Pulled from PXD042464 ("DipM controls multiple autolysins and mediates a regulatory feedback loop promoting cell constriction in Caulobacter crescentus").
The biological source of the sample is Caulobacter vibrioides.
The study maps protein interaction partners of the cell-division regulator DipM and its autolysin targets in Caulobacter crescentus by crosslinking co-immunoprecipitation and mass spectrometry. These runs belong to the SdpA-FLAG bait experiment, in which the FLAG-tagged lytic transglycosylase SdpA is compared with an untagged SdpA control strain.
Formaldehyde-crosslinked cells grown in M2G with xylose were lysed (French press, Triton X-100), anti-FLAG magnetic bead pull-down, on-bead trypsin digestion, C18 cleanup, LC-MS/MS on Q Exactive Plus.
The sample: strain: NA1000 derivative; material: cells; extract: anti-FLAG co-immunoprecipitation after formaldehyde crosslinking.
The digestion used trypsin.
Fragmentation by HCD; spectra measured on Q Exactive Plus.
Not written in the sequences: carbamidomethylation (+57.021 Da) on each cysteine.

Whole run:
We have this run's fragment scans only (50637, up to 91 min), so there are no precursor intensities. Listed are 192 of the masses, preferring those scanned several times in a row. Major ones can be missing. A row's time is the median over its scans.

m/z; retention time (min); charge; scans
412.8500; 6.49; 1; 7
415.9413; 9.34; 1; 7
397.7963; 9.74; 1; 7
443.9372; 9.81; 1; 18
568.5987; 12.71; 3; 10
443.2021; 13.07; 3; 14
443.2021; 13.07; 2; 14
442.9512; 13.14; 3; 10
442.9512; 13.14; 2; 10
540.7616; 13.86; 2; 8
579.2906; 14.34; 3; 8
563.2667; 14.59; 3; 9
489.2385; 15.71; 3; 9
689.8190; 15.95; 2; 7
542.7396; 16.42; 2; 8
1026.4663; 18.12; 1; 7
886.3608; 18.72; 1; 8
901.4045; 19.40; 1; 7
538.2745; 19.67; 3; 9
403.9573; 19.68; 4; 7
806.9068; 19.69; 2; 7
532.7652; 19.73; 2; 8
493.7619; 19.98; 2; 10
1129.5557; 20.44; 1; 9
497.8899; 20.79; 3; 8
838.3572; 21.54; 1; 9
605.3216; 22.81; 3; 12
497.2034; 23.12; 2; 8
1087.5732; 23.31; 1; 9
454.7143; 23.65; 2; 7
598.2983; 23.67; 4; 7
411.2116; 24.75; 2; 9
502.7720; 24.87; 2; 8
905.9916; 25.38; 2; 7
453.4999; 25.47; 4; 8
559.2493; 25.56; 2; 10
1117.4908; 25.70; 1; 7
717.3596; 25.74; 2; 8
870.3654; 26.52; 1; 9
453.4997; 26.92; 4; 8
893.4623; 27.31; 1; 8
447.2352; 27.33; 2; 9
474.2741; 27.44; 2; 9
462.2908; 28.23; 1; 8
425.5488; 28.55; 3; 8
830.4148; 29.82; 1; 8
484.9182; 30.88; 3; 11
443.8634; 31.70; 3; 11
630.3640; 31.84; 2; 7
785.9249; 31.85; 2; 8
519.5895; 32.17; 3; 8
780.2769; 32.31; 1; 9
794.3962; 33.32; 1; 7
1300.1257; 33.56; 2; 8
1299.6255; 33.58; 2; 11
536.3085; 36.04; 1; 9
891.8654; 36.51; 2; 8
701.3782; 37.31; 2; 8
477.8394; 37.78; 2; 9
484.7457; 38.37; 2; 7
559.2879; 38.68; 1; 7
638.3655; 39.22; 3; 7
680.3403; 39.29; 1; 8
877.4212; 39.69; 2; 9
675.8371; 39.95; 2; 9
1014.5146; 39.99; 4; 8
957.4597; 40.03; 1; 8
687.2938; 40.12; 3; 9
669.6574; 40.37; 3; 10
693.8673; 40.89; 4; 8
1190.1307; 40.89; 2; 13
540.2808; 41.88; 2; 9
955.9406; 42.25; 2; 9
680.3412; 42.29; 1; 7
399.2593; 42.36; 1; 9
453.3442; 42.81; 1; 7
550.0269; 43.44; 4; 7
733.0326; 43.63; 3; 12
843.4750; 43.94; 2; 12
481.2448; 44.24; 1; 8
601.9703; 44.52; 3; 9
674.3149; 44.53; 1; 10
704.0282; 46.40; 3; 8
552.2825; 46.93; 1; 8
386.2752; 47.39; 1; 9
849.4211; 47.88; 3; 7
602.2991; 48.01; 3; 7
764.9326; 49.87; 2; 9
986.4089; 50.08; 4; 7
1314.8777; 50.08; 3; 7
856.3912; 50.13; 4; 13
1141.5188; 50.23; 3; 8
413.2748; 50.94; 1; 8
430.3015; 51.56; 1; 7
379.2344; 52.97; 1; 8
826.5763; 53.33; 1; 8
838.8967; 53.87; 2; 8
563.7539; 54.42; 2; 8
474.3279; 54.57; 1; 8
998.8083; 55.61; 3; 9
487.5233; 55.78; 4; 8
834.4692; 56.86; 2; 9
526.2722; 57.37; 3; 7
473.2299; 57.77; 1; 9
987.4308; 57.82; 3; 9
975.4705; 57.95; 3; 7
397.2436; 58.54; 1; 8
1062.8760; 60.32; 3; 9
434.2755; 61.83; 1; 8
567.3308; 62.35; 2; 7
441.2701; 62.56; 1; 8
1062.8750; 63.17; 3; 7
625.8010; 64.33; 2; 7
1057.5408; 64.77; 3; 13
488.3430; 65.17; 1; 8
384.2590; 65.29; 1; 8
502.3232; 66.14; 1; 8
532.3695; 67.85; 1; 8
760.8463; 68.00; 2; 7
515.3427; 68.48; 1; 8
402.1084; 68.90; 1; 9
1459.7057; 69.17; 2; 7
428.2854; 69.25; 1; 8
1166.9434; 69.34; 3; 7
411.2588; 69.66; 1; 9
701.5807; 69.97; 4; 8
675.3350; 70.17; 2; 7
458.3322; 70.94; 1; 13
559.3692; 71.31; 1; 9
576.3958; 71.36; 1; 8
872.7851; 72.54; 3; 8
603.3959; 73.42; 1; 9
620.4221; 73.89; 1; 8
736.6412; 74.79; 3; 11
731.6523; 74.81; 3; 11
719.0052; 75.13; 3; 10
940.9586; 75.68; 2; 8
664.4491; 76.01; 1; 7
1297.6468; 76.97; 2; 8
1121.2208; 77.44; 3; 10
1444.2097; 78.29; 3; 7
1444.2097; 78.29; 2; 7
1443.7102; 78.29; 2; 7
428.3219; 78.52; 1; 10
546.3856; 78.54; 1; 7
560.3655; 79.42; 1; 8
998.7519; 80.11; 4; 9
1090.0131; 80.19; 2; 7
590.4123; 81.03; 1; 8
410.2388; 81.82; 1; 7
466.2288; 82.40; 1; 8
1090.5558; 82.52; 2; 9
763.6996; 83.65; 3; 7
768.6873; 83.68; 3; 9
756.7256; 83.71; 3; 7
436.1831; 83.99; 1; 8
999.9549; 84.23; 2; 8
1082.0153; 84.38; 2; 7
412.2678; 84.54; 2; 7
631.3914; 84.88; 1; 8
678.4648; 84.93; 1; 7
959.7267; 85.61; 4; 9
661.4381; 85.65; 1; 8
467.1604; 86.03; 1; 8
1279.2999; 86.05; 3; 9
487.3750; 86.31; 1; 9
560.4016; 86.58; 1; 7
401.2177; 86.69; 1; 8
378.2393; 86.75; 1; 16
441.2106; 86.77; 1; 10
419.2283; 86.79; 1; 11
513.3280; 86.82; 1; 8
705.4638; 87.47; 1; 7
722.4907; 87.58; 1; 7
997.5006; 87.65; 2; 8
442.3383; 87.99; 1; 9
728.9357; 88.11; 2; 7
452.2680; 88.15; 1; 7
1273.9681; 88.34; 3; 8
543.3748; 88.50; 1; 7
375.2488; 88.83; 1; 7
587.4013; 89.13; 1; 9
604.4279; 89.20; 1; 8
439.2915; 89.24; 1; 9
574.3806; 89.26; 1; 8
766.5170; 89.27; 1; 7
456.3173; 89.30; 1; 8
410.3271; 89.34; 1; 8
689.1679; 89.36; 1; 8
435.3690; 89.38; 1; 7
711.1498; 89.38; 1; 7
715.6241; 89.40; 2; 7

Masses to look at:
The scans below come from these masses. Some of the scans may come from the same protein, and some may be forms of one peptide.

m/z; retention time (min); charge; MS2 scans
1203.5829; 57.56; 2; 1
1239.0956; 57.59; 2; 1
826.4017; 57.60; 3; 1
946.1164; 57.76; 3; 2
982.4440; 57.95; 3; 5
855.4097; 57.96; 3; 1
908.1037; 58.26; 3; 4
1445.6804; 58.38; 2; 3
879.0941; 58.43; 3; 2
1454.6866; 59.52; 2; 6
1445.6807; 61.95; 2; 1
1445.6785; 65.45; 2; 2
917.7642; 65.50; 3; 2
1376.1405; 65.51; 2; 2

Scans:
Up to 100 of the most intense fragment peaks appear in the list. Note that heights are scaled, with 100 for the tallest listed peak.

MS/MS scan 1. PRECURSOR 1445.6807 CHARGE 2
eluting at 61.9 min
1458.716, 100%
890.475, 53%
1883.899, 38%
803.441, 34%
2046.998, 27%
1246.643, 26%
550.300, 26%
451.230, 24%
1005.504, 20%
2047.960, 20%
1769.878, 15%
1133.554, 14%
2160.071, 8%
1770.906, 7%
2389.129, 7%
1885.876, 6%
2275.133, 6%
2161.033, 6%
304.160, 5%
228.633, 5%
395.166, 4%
Peptide: ANSASANDLYNN[-17.0265]LTPDLQDSPGVVFER, 0.65; ANSASANDLYN[-17.0265]NLTPDLQDSPGVVFER, 0.05
Same sequence; the site is what is uncertain.
Labelled peaks, assuming the first: 304.16: y2+, 451.23: y3+, 550.30: y4+, 803.44: y7+, 890.48: y8+, 1005.50: y9+, 1133.55: y10+, 1246.64: y11+, 1458.72: y13+, 1769.88: y16+, 1883.90: y17+, 1885.88: b18+, 2047.00: y18+, 2160.07: y19+, 2275.13: y20+, 2389.13: y21+

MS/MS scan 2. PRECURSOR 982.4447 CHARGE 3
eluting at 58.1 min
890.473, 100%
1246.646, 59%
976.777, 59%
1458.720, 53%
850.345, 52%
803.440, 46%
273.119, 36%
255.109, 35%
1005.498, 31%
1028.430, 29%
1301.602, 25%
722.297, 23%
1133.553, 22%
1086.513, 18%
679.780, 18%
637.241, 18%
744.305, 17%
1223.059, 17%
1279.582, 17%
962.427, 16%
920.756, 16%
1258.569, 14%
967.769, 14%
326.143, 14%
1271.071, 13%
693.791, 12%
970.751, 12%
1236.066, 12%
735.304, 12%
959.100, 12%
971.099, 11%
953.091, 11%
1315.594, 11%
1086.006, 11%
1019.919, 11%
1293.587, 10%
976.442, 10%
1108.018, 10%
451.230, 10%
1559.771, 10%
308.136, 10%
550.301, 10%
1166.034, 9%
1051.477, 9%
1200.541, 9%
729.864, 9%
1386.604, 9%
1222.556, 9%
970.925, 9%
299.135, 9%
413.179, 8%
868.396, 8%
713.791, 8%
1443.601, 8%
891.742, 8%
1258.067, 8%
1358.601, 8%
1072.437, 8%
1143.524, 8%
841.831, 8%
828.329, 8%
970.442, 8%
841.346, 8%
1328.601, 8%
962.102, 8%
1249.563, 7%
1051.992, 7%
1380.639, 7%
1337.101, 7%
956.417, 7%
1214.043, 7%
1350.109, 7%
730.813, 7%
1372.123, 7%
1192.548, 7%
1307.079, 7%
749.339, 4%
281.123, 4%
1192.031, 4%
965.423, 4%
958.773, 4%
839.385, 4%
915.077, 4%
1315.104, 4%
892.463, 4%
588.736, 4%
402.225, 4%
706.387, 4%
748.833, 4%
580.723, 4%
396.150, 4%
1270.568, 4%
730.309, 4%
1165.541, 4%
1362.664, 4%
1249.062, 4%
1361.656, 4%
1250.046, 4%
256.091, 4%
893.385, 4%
Peptide: unidentified

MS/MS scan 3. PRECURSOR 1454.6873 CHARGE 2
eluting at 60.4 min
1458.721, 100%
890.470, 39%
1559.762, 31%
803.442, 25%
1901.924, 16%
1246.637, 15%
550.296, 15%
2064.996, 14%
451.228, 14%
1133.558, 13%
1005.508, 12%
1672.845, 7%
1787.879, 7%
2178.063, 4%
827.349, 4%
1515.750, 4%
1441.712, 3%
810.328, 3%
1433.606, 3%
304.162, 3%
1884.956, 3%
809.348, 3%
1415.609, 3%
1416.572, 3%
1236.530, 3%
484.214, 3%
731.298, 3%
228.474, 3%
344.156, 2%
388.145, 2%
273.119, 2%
Peptide: ANSASANDLYNN[+0.9840]LTPDLQDSPGVVFER, 0.98
Labelled peaks: 273.12: b3+, 304.16: y2+, 344.16: b4+, 388.15: int(SAND), 451.23: y3+, 484.21: b6-H2O+, 550.30: y4+, 731.30: b8+, 803.44: y7+, 827.35: b9-NH3+, 890.47: y8+, 1005.51: y9+, 1133.56: y10+, 1236.53: b12+, 1246.64: y11+, 1433.61: b14-NH3+, 1441.71: y13-NH3+, 1458.72: y13+, 1559.76: y14+, 1672.85: y15+, 1787.88: y16+, 1901.92: y17+, 2065.00: y18+, 2178.06: y19+

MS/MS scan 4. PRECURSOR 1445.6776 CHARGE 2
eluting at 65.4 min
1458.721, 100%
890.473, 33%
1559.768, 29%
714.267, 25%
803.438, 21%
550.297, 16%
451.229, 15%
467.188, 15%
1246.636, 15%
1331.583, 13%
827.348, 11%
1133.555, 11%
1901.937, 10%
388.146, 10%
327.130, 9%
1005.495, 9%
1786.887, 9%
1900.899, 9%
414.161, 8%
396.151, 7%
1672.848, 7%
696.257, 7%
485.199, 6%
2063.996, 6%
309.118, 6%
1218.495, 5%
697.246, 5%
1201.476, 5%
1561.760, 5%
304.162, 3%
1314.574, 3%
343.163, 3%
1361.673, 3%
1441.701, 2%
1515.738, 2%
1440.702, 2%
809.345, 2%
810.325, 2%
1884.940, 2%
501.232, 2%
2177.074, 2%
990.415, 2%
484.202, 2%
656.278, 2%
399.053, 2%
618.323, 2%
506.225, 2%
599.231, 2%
Compared with scan 3, this peptide measures about 18.02 Da lighter. The peaks in common include that scan's y7+, y8+, y9+, y10+, y11+, y13+, y14+ and y15+. Moved by the same mass: that scan's b12+ to 1218.50.
Peptide: AN[-17.0265]SASANDLYNNLTPDLQDSPGVVFER, 0.70
Labelled peaks: 304.16: y2+, 309.12: b4-H2O+, 327.13: b4+, 343.16: int(NDL), 388.15: int(SAND), 396.15: b5-H2O+, 414.16: b5+, 451.23: y3+, 467.19: b6-H2O+, 485.20: b6+, 506.23: int(NDLY), 550.30: y4+, 696.26: b8-H2O+, 697.25: b8-NH3+, 714.27: b8+, 803.44: y7+, 809.35: b9-H2O+, 810.33: b9-NH3+, 827.35: b9+, 890.47: y8+, 990.42: b10+, 1005.50: y9+, 1133.56: y10+, 1201.48: b12-NH3+, 1218.50: b12+, 1246.64: y11+, 1331.58: b13+, 1361.67: y12+, 1440.70: y13-H2O+, 1441.70: y13-NH3+, 1458.72: y13+, 1559.77: y14+, 1672.85: y15+, 1786.89: y16+, 2064.00: y18+, 2177.07: y19+

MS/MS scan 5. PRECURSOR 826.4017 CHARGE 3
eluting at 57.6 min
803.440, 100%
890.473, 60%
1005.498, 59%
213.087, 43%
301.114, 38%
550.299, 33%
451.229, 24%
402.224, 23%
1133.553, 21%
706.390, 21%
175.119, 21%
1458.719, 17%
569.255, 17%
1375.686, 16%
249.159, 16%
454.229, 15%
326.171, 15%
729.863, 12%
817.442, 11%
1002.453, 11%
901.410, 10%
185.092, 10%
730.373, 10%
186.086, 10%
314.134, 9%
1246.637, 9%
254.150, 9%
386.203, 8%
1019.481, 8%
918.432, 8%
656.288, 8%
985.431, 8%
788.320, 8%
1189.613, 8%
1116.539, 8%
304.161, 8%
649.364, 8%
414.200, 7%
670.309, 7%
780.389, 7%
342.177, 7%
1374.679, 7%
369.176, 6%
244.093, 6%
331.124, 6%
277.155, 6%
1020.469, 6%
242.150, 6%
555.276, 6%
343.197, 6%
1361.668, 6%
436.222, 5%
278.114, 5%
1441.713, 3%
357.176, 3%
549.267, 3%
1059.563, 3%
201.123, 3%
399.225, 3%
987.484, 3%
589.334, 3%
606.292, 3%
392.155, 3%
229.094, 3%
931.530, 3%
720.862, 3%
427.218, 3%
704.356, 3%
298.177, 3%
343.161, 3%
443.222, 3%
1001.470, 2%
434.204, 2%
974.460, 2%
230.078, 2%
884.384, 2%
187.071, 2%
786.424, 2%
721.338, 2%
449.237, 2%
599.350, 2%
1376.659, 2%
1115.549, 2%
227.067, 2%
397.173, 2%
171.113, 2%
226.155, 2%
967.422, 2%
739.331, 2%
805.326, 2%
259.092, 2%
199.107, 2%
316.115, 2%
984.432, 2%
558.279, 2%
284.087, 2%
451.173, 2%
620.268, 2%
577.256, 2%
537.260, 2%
Against scan 3, this peptide measures about 431.18 Da lighter. Recurring here: scan 3's y3+, y4+, y7+, y8+, y9+, y10+, y11+ and y13+.
Peptide: ANDLYNNLTPDLQDSPGVVFER, 0.99
Labelled peaks: 171.11: int(TP-CO), 175.12: y1+, 185.09: int(SP), 186.09: b2+, 199.11: int(TP), 213.09: int(PD), 229.09: int(NN), 230.08: int(ND), 242.15: int(LQ), 244.09: int(QD), 249.16: int(LY-CO), 254.15: int(PGV), 277.16: int(LY), 278.11: int(YN), 284.09: b3-NH3+, 301.11: b3+, 304.16: y2+, 314.13: int(TPD), 326.17: int(PDL), 331.12: int(QDS), 342.18: int(NNL), 343.16: int(NDL), 357.18: int(DLQ), 386.20: a4+, 392.16: int(YNN), 397.17: b4-NH3+, 402.22: y7++, 414.20: b4+, 427.22: int(LTPD), 434.20: y3-NH3+, 443.22: int(NNLT), 451.23: y3+, 454.23: int(PDLQ), 549.27: a5+, 550.30: y4+, 558.28: y10-H2O++, 569.26: int(PDLQD), 577.26: b5+, 649.36: y5+, 656.29: int(PDLQDS), 706.39: y6+, 720.86: y13-H2O++, 729.86: y13++, 780.39: y14++, 788.32: b7-NH3+, 803.44: y7+, 890.47: y8+, 901.41: b8-NH3+, 918.43: b8+, 987.48: y9-H2O+, 1001.47: b9-H2O+, 1002.45: b9-NH3+, 1005.50: y9+, 1019.48: b9+, 1115.55: y10-H2O+, 1116.54: b10+, 1133.55: y10+, 1246.64: y11+, 1361.67: y12+, 1458.72: y13+

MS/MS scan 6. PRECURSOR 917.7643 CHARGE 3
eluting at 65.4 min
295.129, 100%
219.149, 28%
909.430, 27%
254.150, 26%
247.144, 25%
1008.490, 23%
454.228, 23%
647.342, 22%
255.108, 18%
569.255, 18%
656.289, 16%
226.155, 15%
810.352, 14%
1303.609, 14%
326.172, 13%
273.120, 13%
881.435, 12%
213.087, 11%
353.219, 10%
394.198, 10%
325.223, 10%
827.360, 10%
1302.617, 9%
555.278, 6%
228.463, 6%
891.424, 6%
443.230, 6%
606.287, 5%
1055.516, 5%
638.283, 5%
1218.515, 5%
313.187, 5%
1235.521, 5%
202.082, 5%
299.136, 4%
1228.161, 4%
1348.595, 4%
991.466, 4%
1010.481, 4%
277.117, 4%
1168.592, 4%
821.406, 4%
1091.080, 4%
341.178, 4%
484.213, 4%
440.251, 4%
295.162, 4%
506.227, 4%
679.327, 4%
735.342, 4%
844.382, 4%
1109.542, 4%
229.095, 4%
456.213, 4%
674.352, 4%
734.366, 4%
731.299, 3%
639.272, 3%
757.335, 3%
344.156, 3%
Relative to scan 3, the neutral mass is about 157.09 Da lighter. Recurring here: scan 3's b3+, b4+ and b8+.
Peptide: ANSASANDLYNNLTPDLQDSPGVVFE, 0.90
Labelled peaks: 254.15: int(PGV), 255.11: b3-H2O+, 273.12: b3+, 277.12: y2-H2O+, 295.13: y2+, 326.17: int(PDL), 344.16: b4+, 353.22: int(PGVV), 394.20: y3+, 454.23: int(PDLQ), 484.21: b6-H2O+, 506.23: int(NDLY), 569.26: int(PDLQD), 647.34: y6+, 656.29: int(PDLQDS), 731.30: b8+, 734.37: y7+, 827.36: b9-NH3+, 844.38: b9+, 1218.52: b12-NH3+, 1235.52: b12+, 1302.62: y12+, 1303.61: y12+ isotope, 1348.60: b13+

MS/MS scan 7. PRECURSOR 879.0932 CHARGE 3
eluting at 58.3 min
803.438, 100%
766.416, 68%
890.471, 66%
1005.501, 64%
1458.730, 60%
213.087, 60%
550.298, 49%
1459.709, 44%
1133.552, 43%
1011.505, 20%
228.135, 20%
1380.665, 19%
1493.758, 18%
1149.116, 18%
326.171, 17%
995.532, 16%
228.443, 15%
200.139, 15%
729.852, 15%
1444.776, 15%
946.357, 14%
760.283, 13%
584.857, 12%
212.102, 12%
Compared with scan 5, the neutral mass is about 158.07 Da heavier. Recurring here: scan 5's y4+, y7+, y8+, y9+, y10+, y13+ and y13++.
Peptide: ASANDLYNNLTPDLQDSPGVVFER, 0.90
Labelled peaks: 200.14: int(NL-CO), 212.10: b3-H2O+, 213.09: int(PD), 228.14: int(NL), 326.17: int(PDL), 550.30: y4+, 729.85: y13++, 803.44: y7+, 890.47: y8+, 1005.50: y9+, 1133.55: y10+, 1458.73: y13+

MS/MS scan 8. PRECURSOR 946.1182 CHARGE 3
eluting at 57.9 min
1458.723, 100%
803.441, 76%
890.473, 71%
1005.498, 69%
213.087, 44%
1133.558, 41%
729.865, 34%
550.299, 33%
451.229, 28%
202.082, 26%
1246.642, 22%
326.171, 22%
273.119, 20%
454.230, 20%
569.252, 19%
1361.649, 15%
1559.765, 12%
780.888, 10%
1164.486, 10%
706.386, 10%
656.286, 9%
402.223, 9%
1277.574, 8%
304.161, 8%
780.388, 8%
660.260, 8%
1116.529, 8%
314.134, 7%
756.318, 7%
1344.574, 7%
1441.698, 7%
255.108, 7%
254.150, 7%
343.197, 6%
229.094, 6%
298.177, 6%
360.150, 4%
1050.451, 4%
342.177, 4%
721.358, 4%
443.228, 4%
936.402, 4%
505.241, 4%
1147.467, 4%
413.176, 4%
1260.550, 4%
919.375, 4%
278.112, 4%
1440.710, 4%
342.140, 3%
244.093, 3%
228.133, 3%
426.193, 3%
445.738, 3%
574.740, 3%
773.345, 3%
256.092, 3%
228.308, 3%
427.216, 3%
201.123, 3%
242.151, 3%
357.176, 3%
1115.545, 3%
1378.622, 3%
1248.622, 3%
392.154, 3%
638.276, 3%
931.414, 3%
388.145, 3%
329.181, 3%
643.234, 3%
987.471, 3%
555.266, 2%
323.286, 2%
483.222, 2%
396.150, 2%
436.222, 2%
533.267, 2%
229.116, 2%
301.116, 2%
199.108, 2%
Against scan 7, the neutral mass is about 201.07 Da heavier. The peaks in common include scan 7's y4+, y7+, y8+, y9+, y10+, y13+ and y13++.
Peptide: NSASANDLYNNLTPDLQDSPGVVFER, 0.99
Labelled peaks: 199.11: int(TP), 201.12: int(DL-CO), 202.08: b2+, 213.09: int(PD), 228.13: int(NL), 229.09: int(NN), 229.12: int(DL), 242.15: int(LQ), 244.09: int(QD), 254.15: int(PGV), 255.11: b3-H2O+, 256.09: b3-NH3+, 273.12: b3+, 278.11: int(YN), 301.12: int(AND), 304.16: y2+, 314.13: int(TPD), 326.17: int(PDL), 329.18: int(NLT), 342.14: b4-H2O+, 342.18: int(NNL), 357.18: int(DLQ), 360.15: b4+, 388.15: int(SAND), 392.15: int(YNN), 402.22: y7++, 413.18: b5-H2O+, 427.22: int(LTPD), 443.23: int(NNLT), 445.74: y8++, 451.23: y3+, 454.23: int(PDLQ), 505.24: int(LYNN), 533.27: y4-NH3+, 550.30: y4+, 569.25: int(PDLQD), 643.23: b7-NH3+, 656.29: int(PDLQDS), 660.26: b7+, 706.39: y6+, 721.36: y13-NH3++, 729.87: y13++, 756.32: b8-NH3+, 773.35: b8+, 780.39: y14++, 780.89: y14++ isotope, 803.44: y7+, 890.47: y8+, 919.38: b9-NH3+, 936.40: b9+, 1005.50: y9+, 1050.45: b10+, 1115.55: y10-H2O+, 1116.53: y10-NH3+, 1133.56: y10+, 1147.47: b11-NH3+, 1164.49: b11+, 1246.64: y11+, 1260.55: b12-NH3+, 1277.57: b12+, 1378.62: b13+, 1440.71: y13-H2O+, 1441.70: y13-NH3+, 1458.72: y13+, 1559.77: y14+

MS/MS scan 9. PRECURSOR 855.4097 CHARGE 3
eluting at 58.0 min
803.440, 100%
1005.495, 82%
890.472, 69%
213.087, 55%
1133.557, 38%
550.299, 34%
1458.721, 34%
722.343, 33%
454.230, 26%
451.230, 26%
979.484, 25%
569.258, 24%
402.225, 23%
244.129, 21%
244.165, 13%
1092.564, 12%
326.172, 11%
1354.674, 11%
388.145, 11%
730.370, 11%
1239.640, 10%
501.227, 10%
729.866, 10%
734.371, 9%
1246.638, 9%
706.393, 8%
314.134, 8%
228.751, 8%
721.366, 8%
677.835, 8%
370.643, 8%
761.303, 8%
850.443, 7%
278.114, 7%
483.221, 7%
Against scan 7, this peptide measures about 71.05 Da lighter. Shared peaks include that scan's y4+, y7+, y8+, y9+, y10+, y13+ and y13++.
Peptide: SANDLYNNLTPDLQDSPGVVFER, 0.90
Labelled peaks: 213.09: int(PD), 278.11: int(YN), 314.13: int(TPD), 326.17: int(PDL), 388.15: b4+, 402.23: y7++, 451.23: y3+, 454.23: int(PDLQ), 483.22: b5-H2O+, 501.23: b5+, 550.30: y4+, 569.26: int(PDLQD), 706.39: y6+, 729.87: y13++, 730.37: y13++ isotope, 761.30: b7-NH3+, 803.44: y7+, 890.47: y8+, 1005.50: y9+, 1133.56: y10+, 1246.64: y11+, 1458.72: y13+

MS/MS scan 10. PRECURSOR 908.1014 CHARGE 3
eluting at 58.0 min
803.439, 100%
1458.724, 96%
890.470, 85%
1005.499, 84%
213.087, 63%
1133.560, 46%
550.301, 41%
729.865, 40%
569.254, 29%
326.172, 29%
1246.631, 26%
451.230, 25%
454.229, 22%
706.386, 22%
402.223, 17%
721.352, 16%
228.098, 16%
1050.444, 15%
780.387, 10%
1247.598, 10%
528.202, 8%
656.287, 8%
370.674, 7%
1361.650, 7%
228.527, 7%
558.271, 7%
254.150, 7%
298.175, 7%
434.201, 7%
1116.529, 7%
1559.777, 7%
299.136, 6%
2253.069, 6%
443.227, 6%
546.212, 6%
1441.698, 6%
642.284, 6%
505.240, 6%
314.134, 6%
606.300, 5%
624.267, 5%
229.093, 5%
Against scan 7, this peptide measures about 87.02 Da heavier. Shared peaks include scan 7's y4+, y7+, y8+, y9+, y10+, y13+ and y13++.
Peptide: SASANDLYNNLTPDLQDSPGVVFER, 0.99
Labelled peaks: 213.09: int(PD), 228.10: b3-H2O+, 229.09: int(NN), 254.15: int(PGV), 299.14: b4-H2O+, 314.13: int(TPD), 326.17: int(PDL), 402.22: y7++, 434.20: y3-NH3+, 443.23: int(NNLT), 451.23: y3+, 454.23: int(PDLQ), 505.24: int(LYNN), 528.20: b6-H2O+, 546.21: b6+, 550.30: y4+, 558.27: y10-H2O++, 569.25: int(PDLQD), 656.29: int(PDLQDS), 706.39: y6+, 721.35: y13-NH3++, 729.87: y13++, 780.39: y14++, 803.44: y7+, 890.47: y8+, 1005.50: y9+, 1050.44: b10+, 1116.53: y10-NH3+, 1133.56: y10+, 1246.63: y11+, 1361.65: b13+, 1441.70: y13-NH3+, 1458.72: y13+, 1559.78: y14+

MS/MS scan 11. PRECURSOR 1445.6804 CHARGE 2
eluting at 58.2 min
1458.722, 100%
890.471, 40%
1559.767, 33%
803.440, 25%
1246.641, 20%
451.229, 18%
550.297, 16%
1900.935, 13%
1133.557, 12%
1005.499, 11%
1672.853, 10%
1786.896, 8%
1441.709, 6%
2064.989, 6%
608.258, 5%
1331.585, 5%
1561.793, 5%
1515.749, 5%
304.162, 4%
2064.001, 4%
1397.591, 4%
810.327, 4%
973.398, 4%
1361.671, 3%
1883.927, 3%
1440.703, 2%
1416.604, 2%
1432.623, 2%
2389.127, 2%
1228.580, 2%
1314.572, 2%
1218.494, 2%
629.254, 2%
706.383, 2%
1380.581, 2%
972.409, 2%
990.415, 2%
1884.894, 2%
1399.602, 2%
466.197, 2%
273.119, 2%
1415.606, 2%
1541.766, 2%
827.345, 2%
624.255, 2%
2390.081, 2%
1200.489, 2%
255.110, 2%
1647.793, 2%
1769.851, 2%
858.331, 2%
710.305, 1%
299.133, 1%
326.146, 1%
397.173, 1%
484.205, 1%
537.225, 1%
Against scan 3, this peptide measures about 18.01 Da lighter. The peaks in common include scan 3's y7+, y8+, y9+, y10+, y11+, y13+, y14+ and y15+. Moved by the same mass: scan 3's b12+ to 1218.49.
Peptide: ANSASAN[-17.0265]DLYNNLTPDLQDSPGVVFER, 0.70
Labelled peaks: 255.11: b3-H2O+, 273.12: b3+, 304.16: y2+, 326.15: b4-H2O+, 397.17: int(AN[-17.0265]DL), 451.23: y3+, 550.30: y4+, 706.38: y6+, 803.44: y7+, 810.33: b9-NH3+, 827.35: b9+, 890.47: y8+, 972.41: b10-H2O+, 990.42: b10+, 1005.50: y9+, 1133.56: y10+, 1200.49: b12-H2O+, 1218.49: b12+, 1246.64: y11+, 1331.59: b13+, 1361.67: y12+, 1415.61: b14-NH3+, 1416.60: b14-NH3+ isotope, 1432.62: b14+, 1440.70: y13-H2O+, 1458.72: y13+, 1541.77: y14-H2O+, 1559.77: y14+, 1672.85: y15+, 1786.90: y16+, 1883.93: y17-NH3+, 1900.94: y17+, 2064.00: y18+, 2064.99: y18+ isotope, 2389.13: y21+

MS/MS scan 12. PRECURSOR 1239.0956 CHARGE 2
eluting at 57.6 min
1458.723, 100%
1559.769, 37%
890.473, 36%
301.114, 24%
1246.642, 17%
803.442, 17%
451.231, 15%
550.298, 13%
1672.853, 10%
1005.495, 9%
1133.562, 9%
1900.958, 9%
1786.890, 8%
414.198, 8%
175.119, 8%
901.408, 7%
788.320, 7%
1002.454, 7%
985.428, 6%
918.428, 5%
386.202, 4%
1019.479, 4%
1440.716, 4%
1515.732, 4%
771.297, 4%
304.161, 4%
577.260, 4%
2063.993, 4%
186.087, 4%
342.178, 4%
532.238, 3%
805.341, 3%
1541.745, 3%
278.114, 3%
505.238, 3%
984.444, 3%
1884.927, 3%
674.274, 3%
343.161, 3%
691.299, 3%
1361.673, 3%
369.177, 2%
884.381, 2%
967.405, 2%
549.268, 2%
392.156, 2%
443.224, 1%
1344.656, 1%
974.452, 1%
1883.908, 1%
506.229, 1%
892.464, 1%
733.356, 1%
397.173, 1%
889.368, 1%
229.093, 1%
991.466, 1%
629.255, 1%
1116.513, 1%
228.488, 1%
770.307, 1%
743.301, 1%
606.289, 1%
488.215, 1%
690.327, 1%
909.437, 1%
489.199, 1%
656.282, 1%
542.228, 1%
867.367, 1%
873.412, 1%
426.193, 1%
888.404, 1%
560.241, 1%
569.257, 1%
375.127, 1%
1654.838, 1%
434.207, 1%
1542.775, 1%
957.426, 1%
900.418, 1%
Same neutral mass as scan 5, at another charge and at about the same time. Shared peaks include that scan's y4+, y7+, y8+, y9+, y10+, y11+, y12+ and y13+.
Peptide: ANDLYNNLTPDLQDSPGVVFER, 0.99
Labelled peaks: 175.12: y1+, 186.09: b2+, 229.09: int(NN), 278.11: int(YN), 301.11: b3+, 304.16: y2+, 342.18: int(NNL), 343.16: int(NDL), 386.20: a4+, 392.16: int(YNN), 397.17: b4-NH3+, 414.20: b4+, 434.21: y3-NH3+, 443.22: int(NNLT), 451.23: y3+, 505.24: int(LYNN), 549.27: a5+, 550.30: y4+, 560.24: b5-NH3+, 569.26: int(PDLQD), 577.26: b5+, 674.27: b6-NH3+, 691.30: b6+, 788.32: b7-NH3+, 803.44: y7+, 805.34: b7+, 890.47: y8+, 900.42: b8-H2O+, 901.41: b8-NH3+, 918.43: b8+, 1002.45: b9-NH3+, 1005.50: y9+, 1019.48: b9+, 1133.56: y10+, 1246.64: y11+, 1344.66: b12+, 1361.67: y12+, 1440.72: y13-H2O+, 1458.72: y13+, 1541.75: y14-H2O+, 1559.77: y14+, 1654.84: y15-H2O+, 1672.85: y15+, 1786.89: y16+, 1883.91: y17-NH3+, 1884.93: y17-NH3+ isotope, 1900.96: y17+, 2063.99: y18+

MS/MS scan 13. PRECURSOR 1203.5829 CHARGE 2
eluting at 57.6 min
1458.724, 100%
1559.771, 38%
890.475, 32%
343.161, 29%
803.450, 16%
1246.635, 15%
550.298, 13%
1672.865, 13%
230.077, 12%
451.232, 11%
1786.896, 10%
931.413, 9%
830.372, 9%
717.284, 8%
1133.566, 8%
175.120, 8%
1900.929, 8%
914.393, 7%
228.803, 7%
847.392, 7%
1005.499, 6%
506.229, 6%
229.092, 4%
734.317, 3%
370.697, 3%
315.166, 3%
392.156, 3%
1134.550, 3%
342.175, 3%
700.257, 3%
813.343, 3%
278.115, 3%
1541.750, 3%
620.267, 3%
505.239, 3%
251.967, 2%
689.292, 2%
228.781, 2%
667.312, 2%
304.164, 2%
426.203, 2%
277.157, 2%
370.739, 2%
Relative to scan 12, this peptide measures about 71.03 Da lighter. The peaks in common include scan 12's y9+, y10+, y11+, y13+, y14+, y15+, y16+ and y17+. Shifted by that mass: that scan's b5+ to 506.23 (b4+ here), b6+ to 620.27 (b5+ here), b7+ to 734.32 (b6+ here), b8+ to 847.39 (b7+ here).
Peptide: NDLYNNLTPDLQDSPGVVFER, 0.99
Labelled peaks: 175.12: y1+, 229.09: int(NN), 230.08: b2+, 277.16: int(LY), 278.12: int(YN), 304.16: y2+, 315.17: a3+, 342.18: int(NNL), 343.16: b3+, 392.16: int(YNN), 451.23: y3+, 505.24: int(LYNN), 506.23: b4+, 550.30: y4+, 620.27: b5+, 717.28: b6-NH3+, 734.32: b6+, 803.45: y7+, 830.37: b7-NH3+, 847.39: b7+, 890.48: y8+, 931.41: b8-NH3+, 1005.50: y9+, 1133.57: y10+, 1246.64: y11+, 1458.72: y13+, 1541.75: y14-H2O+, 1559.77: y14+, 1672.87: y15+, 1786.90: y16+, 1900.93: y17+

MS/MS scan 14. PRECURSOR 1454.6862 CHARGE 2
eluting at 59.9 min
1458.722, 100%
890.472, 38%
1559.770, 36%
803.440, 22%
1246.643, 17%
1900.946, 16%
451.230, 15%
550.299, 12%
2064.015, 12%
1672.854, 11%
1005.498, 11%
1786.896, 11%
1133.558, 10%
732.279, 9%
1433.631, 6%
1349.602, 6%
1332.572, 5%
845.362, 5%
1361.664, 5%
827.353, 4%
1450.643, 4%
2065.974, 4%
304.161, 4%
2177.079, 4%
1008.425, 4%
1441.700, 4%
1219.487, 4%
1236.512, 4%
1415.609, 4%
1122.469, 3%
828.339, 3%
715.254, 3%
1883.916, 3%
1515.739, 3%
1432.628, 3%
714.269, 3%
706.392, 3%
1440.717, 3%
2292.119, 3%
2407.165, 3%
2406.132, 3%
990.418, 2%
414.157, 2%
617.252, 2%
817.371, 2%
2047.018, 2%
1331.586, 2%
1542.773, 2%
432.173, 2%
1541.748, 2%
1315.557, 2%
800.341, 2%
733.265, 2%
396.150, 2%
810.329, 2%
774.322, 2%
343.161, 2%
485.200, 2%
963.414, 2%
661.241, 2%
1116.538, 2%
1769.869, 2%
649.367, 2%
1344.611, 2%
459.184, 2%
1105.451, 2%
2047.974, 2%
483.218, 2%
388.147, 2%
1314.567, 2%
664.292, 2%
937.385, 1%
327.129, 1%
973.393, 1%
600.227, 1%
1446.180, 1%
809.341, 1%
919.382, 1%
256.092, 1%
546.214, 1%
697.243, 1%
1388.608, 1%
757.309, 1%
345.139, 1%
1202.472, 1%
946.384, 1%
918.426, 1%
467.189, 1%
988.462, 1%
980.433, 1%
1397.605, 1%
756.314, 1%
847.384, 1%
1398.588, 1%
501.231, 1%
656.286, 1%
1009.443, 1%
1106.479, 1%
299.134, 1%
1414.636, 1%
The same precursor as scan 3. A modification may sit on another residue here, which would move the fragments between the two sites. Shared peaks include that scan's y7+, y8+, y9+, y10+, y11+, y13+, y14+ and y15+.
Peptide: AN[+0.9840]SASANDLYNNLTPDLQDSPGVVFER, 0.95
Labelled peaks: 256.09: b3-H2O+, 304.16: y2+, 327.13: b4-H2O+, 343.16: int(NDL), 345.14: b4+, 388.15: int(SAND), 432.17: b5+, 451.23: y3+, 485.20: b6-H2O+, 550.30: y4+, 600.23: b7-NH3+, 617.25: b7+, 649.37: y5+, 656.29: int(PDLQDS), 706.39: y6+, 714.27: b8-H2O+, 715.25: b8-NH3+, 732.28: b8+, 803.44: y7+, 817.37: a9+, 827.35: b9-H2O+, 828.34: b9-NH3+, 845.36: b9+, 890.47: y8+, 980.43: a10+, 990.42: b10-H2O+, 1005.50: y9+, 1008.43: b10+, 1105.45: b11-NH3+, 1116.54: y10-NH3+, 1122.47: b11+, 1133.56: y10+, 1219.49: b12-NH3+, 1236.51: b12+, 1246.64: y11+, 1331.59: b13-H2O+, 1332.57: b13-NH3+, 1349.60: b13+, 1361.66: y12+, 1432.63: b14-H2O+, 1440.72: y13-H2O+, 1441.70: y13-NH3+, 1446.18: precursor-NH3++, 1450.64: b14+, 1458.72: y13+, 1541.75: y14-H2O+, 1559.77: y14+, 1672.85: y15+, 1769.87: y16-NH3+, 1786.90: y16+, 1883.92: y17-NH3+, 1900.95: y17+, 2064.02: y18+, 2177.08: y19+, 2292.12: y20+

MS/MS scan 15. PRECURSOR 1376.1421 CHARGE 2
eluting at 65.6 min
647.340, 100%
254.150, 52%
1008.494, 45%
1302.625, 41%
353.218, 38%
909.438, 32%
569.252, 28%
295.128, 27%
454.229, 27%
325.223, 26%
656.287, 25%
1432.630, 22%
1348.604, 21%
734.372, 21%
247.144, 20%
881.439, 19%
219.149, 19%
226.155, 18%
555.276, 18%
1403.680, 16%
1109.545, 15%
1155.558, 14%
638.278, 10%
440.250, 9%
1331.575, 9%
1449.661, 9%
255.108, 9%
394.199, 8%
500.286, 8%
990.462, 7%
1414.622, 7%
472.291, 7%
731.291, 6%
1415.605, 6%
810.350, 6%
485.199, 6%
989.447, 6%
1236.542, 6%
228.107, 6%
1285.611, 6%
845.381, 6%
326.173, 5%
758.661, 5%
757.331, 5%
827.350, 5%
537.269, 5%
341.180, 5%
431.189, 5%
Same neutral mass as scan 6, in a different charge state and at about the same time. Shared peaks include scan 6's b8+, b13+, y2+, y3+, y6+, y7+ and y12+.
Peptide: ANSASANDLYNNLTPDLQDSPGVVFE, 0.90
Labelled peaks: 254.15: int(PGV), 255.11: b3-H2O+, 295.13: y2+, 326.17: int(PDL), 341.18: int(SPGV), 353.22: int(PGVV), 394.20: y3+, 431.19: b5+, 454.23: int(PDLQ), 485.20: b6-NH3+, 500.29: int(PGVVF), 569.25: int(PDLQD), 647.34: y6+, 656.29: int(PDLQDS), 731.29: b8+, 734.37: y7+, 827.35: b9-NH3+, 989.45: b10-H2O+, 1285.61: y12-NH3+, 1302.63: y12+, 1331.58: b13-NH3+, 1348.60: b13+, 1403.68: y13+, 1432.63: b14-NH3+, 1449.66: b14+

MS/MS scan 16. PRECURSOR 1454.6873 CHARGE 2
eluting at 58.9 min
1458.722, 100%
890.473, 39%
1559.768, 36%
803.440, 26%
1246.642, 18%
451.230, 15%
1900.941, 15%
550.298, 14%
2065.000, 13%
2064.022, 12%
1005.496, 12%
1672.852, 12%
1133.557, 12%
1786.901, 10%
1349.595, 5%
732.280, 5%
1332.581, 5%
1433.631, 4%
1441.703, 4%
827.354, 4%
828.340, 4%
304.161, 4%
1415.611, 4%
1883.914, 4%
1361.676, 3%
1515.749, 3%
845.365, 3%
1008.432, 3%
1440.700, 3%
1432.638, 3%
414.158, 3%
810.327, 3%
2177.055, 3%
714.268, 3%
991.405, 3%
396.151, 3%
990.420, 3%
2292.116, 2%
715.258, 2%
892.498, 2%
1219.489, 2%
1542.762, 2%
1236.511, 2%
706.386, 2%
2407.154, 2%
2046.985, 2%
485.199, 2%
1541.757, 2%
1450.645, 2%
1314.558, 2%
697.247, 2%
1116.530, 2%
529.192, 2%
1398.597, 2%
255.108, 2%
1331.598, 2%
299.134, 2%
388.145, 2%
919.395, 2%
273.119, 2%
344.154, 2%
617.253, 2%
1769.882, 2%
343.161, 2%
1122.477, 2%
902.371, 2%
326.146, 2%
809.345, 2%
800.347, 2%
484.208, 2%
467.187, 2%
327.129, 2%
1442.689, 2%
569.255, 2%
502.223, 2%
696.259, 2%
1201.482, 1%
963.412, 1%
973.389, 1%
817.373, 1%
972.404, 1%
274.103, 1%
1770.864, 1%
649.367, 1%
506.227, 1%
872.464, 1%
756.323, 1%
The same precursor as scan 3. A modification may sit on another residue here, which would move the fragments between the two sites. Shared peaks include scan 3's y7+, y8+, y9+, y10+, y11+, y13+, y14+ and y15+.
Peptide: ANSASAN[+0.9840]DLYNNLTPDLQDSPGVVFER, 0.98
Labelled peaks: 255.11: b3-H2O+, 273.12: b3+, 274.10: int(SAN[+0.9840]), 304.16: y2+, 326.15: b4-H2O+, 327.13: b4-NH3+, 344.15: b4+, 414.16: b5-NH3+, 451.23: y3+, 485.20: b6-NH3+, 502.22: b6+, 506.23: int(DLYN), 550.30: y4+, 569.26: int(PDLQD), 617.25: b7+, 649.37: y5+, 706.39: y6+, 714.27: b8-H2O+, 715.26: b8-NH3+, 732.28: b8+, 803.44: y7+, 817.37: a9+, 827.35: b9-H2O+, 828.34: b9-NH3+, 845.37: b9+, 872.46: y8-H2O+, 890.47: y8+, 990.42: b10-H2O+, 991.41: b10-NH3+, 1005.50: y9+, 1008.43: b10+, 1116.53: y10-NH3+, 1122.48: b11+, 1133.56: y10+, 1219.49: b12-NH3+, 1236.51: b12+, 1246.64: y11+, 1331.60: b13-H2O+, 1332.58: b13-NH3+, 1349.60: b13+, 1361.68: y12+, 1432.64: b14-H2O+, 1433.63: b14-H2O+ isotope, 1440.70: y13-H2O+, 1441.70: y13-NH3+, 1450.65: b14+, 1458.72: y13+, 1541.76: y14-H2O+, 1542.76: y14-H2O+ isotope, 1559.77: y14+, 1672.85: y15+, 1769.88: y16-NH3+, 1786.90: y16+, 1883.91: y17-NH3+, 1900.94: y17+, 2046.99: y18-NH3+, 2292.12: y20+, 2407.15: y21+

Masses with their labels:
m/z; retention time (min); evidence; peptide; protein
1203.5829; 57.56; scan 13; NDLYNNLTPDLQDSPGVVFER; sdpA
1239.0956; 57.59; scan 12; ANDLYNNLTPDLQDSPGVVFER; sdpA
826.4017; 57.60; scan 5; ANDLYNNLTPDLQDSPGVVFER; sdpA
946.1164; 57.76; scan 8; NSASANDLYNNLTPDLQDSPGVVFER; sdpA
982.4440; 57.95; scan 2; unknown; -
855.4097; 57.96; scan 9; SANDLYNNLTPDLQDSPGVVFER; sdpA
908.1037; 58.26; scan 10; SASANDLYNNLTPDLQDSPGVVFER; sdpA
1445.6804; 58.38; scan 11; ANSASAN[-17.0265]DLYNNLTPDLQDSPGVVFER (uncertain); sdpA, if the peptide is right
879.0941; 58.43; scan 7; ASANDLYNNLTPDLQDSPGVVFER; sdpA
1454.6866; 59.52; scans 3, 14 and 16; ANSASAN[+0.9840]DLYNNLTPDLQDSPGVVFER; sdpA
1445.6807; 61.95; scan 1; ANSASANDLYNN[-17.0265]LTPDLQDSPGVVFER (uncertain); sdpA, if the peptide is right
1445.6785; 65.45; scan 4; AN[-17.0265]SASANDLYNNLTPDLQDSPGVVFER (uncertain); sdpA, if the peptide is right
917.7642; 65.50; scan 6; ANSASANDLYNNLTPDLQDSPGVVFE; sdpA
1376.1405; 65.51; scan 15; ANSASANDLYNNLTPDLQDSPGVVFE; sdpA

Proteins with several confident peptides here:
- Scans 3, 5, 6, 7, 8, 9, 10, 12, 13, 14, 15 and 16: 8 peptides of Soluble lytic murein transglycosylase SdpA (sdpA, A0A0H3C7P1). These scans cover residues 245-271 of its 699 residues. Scans 1, 4 and 11 may belong here too.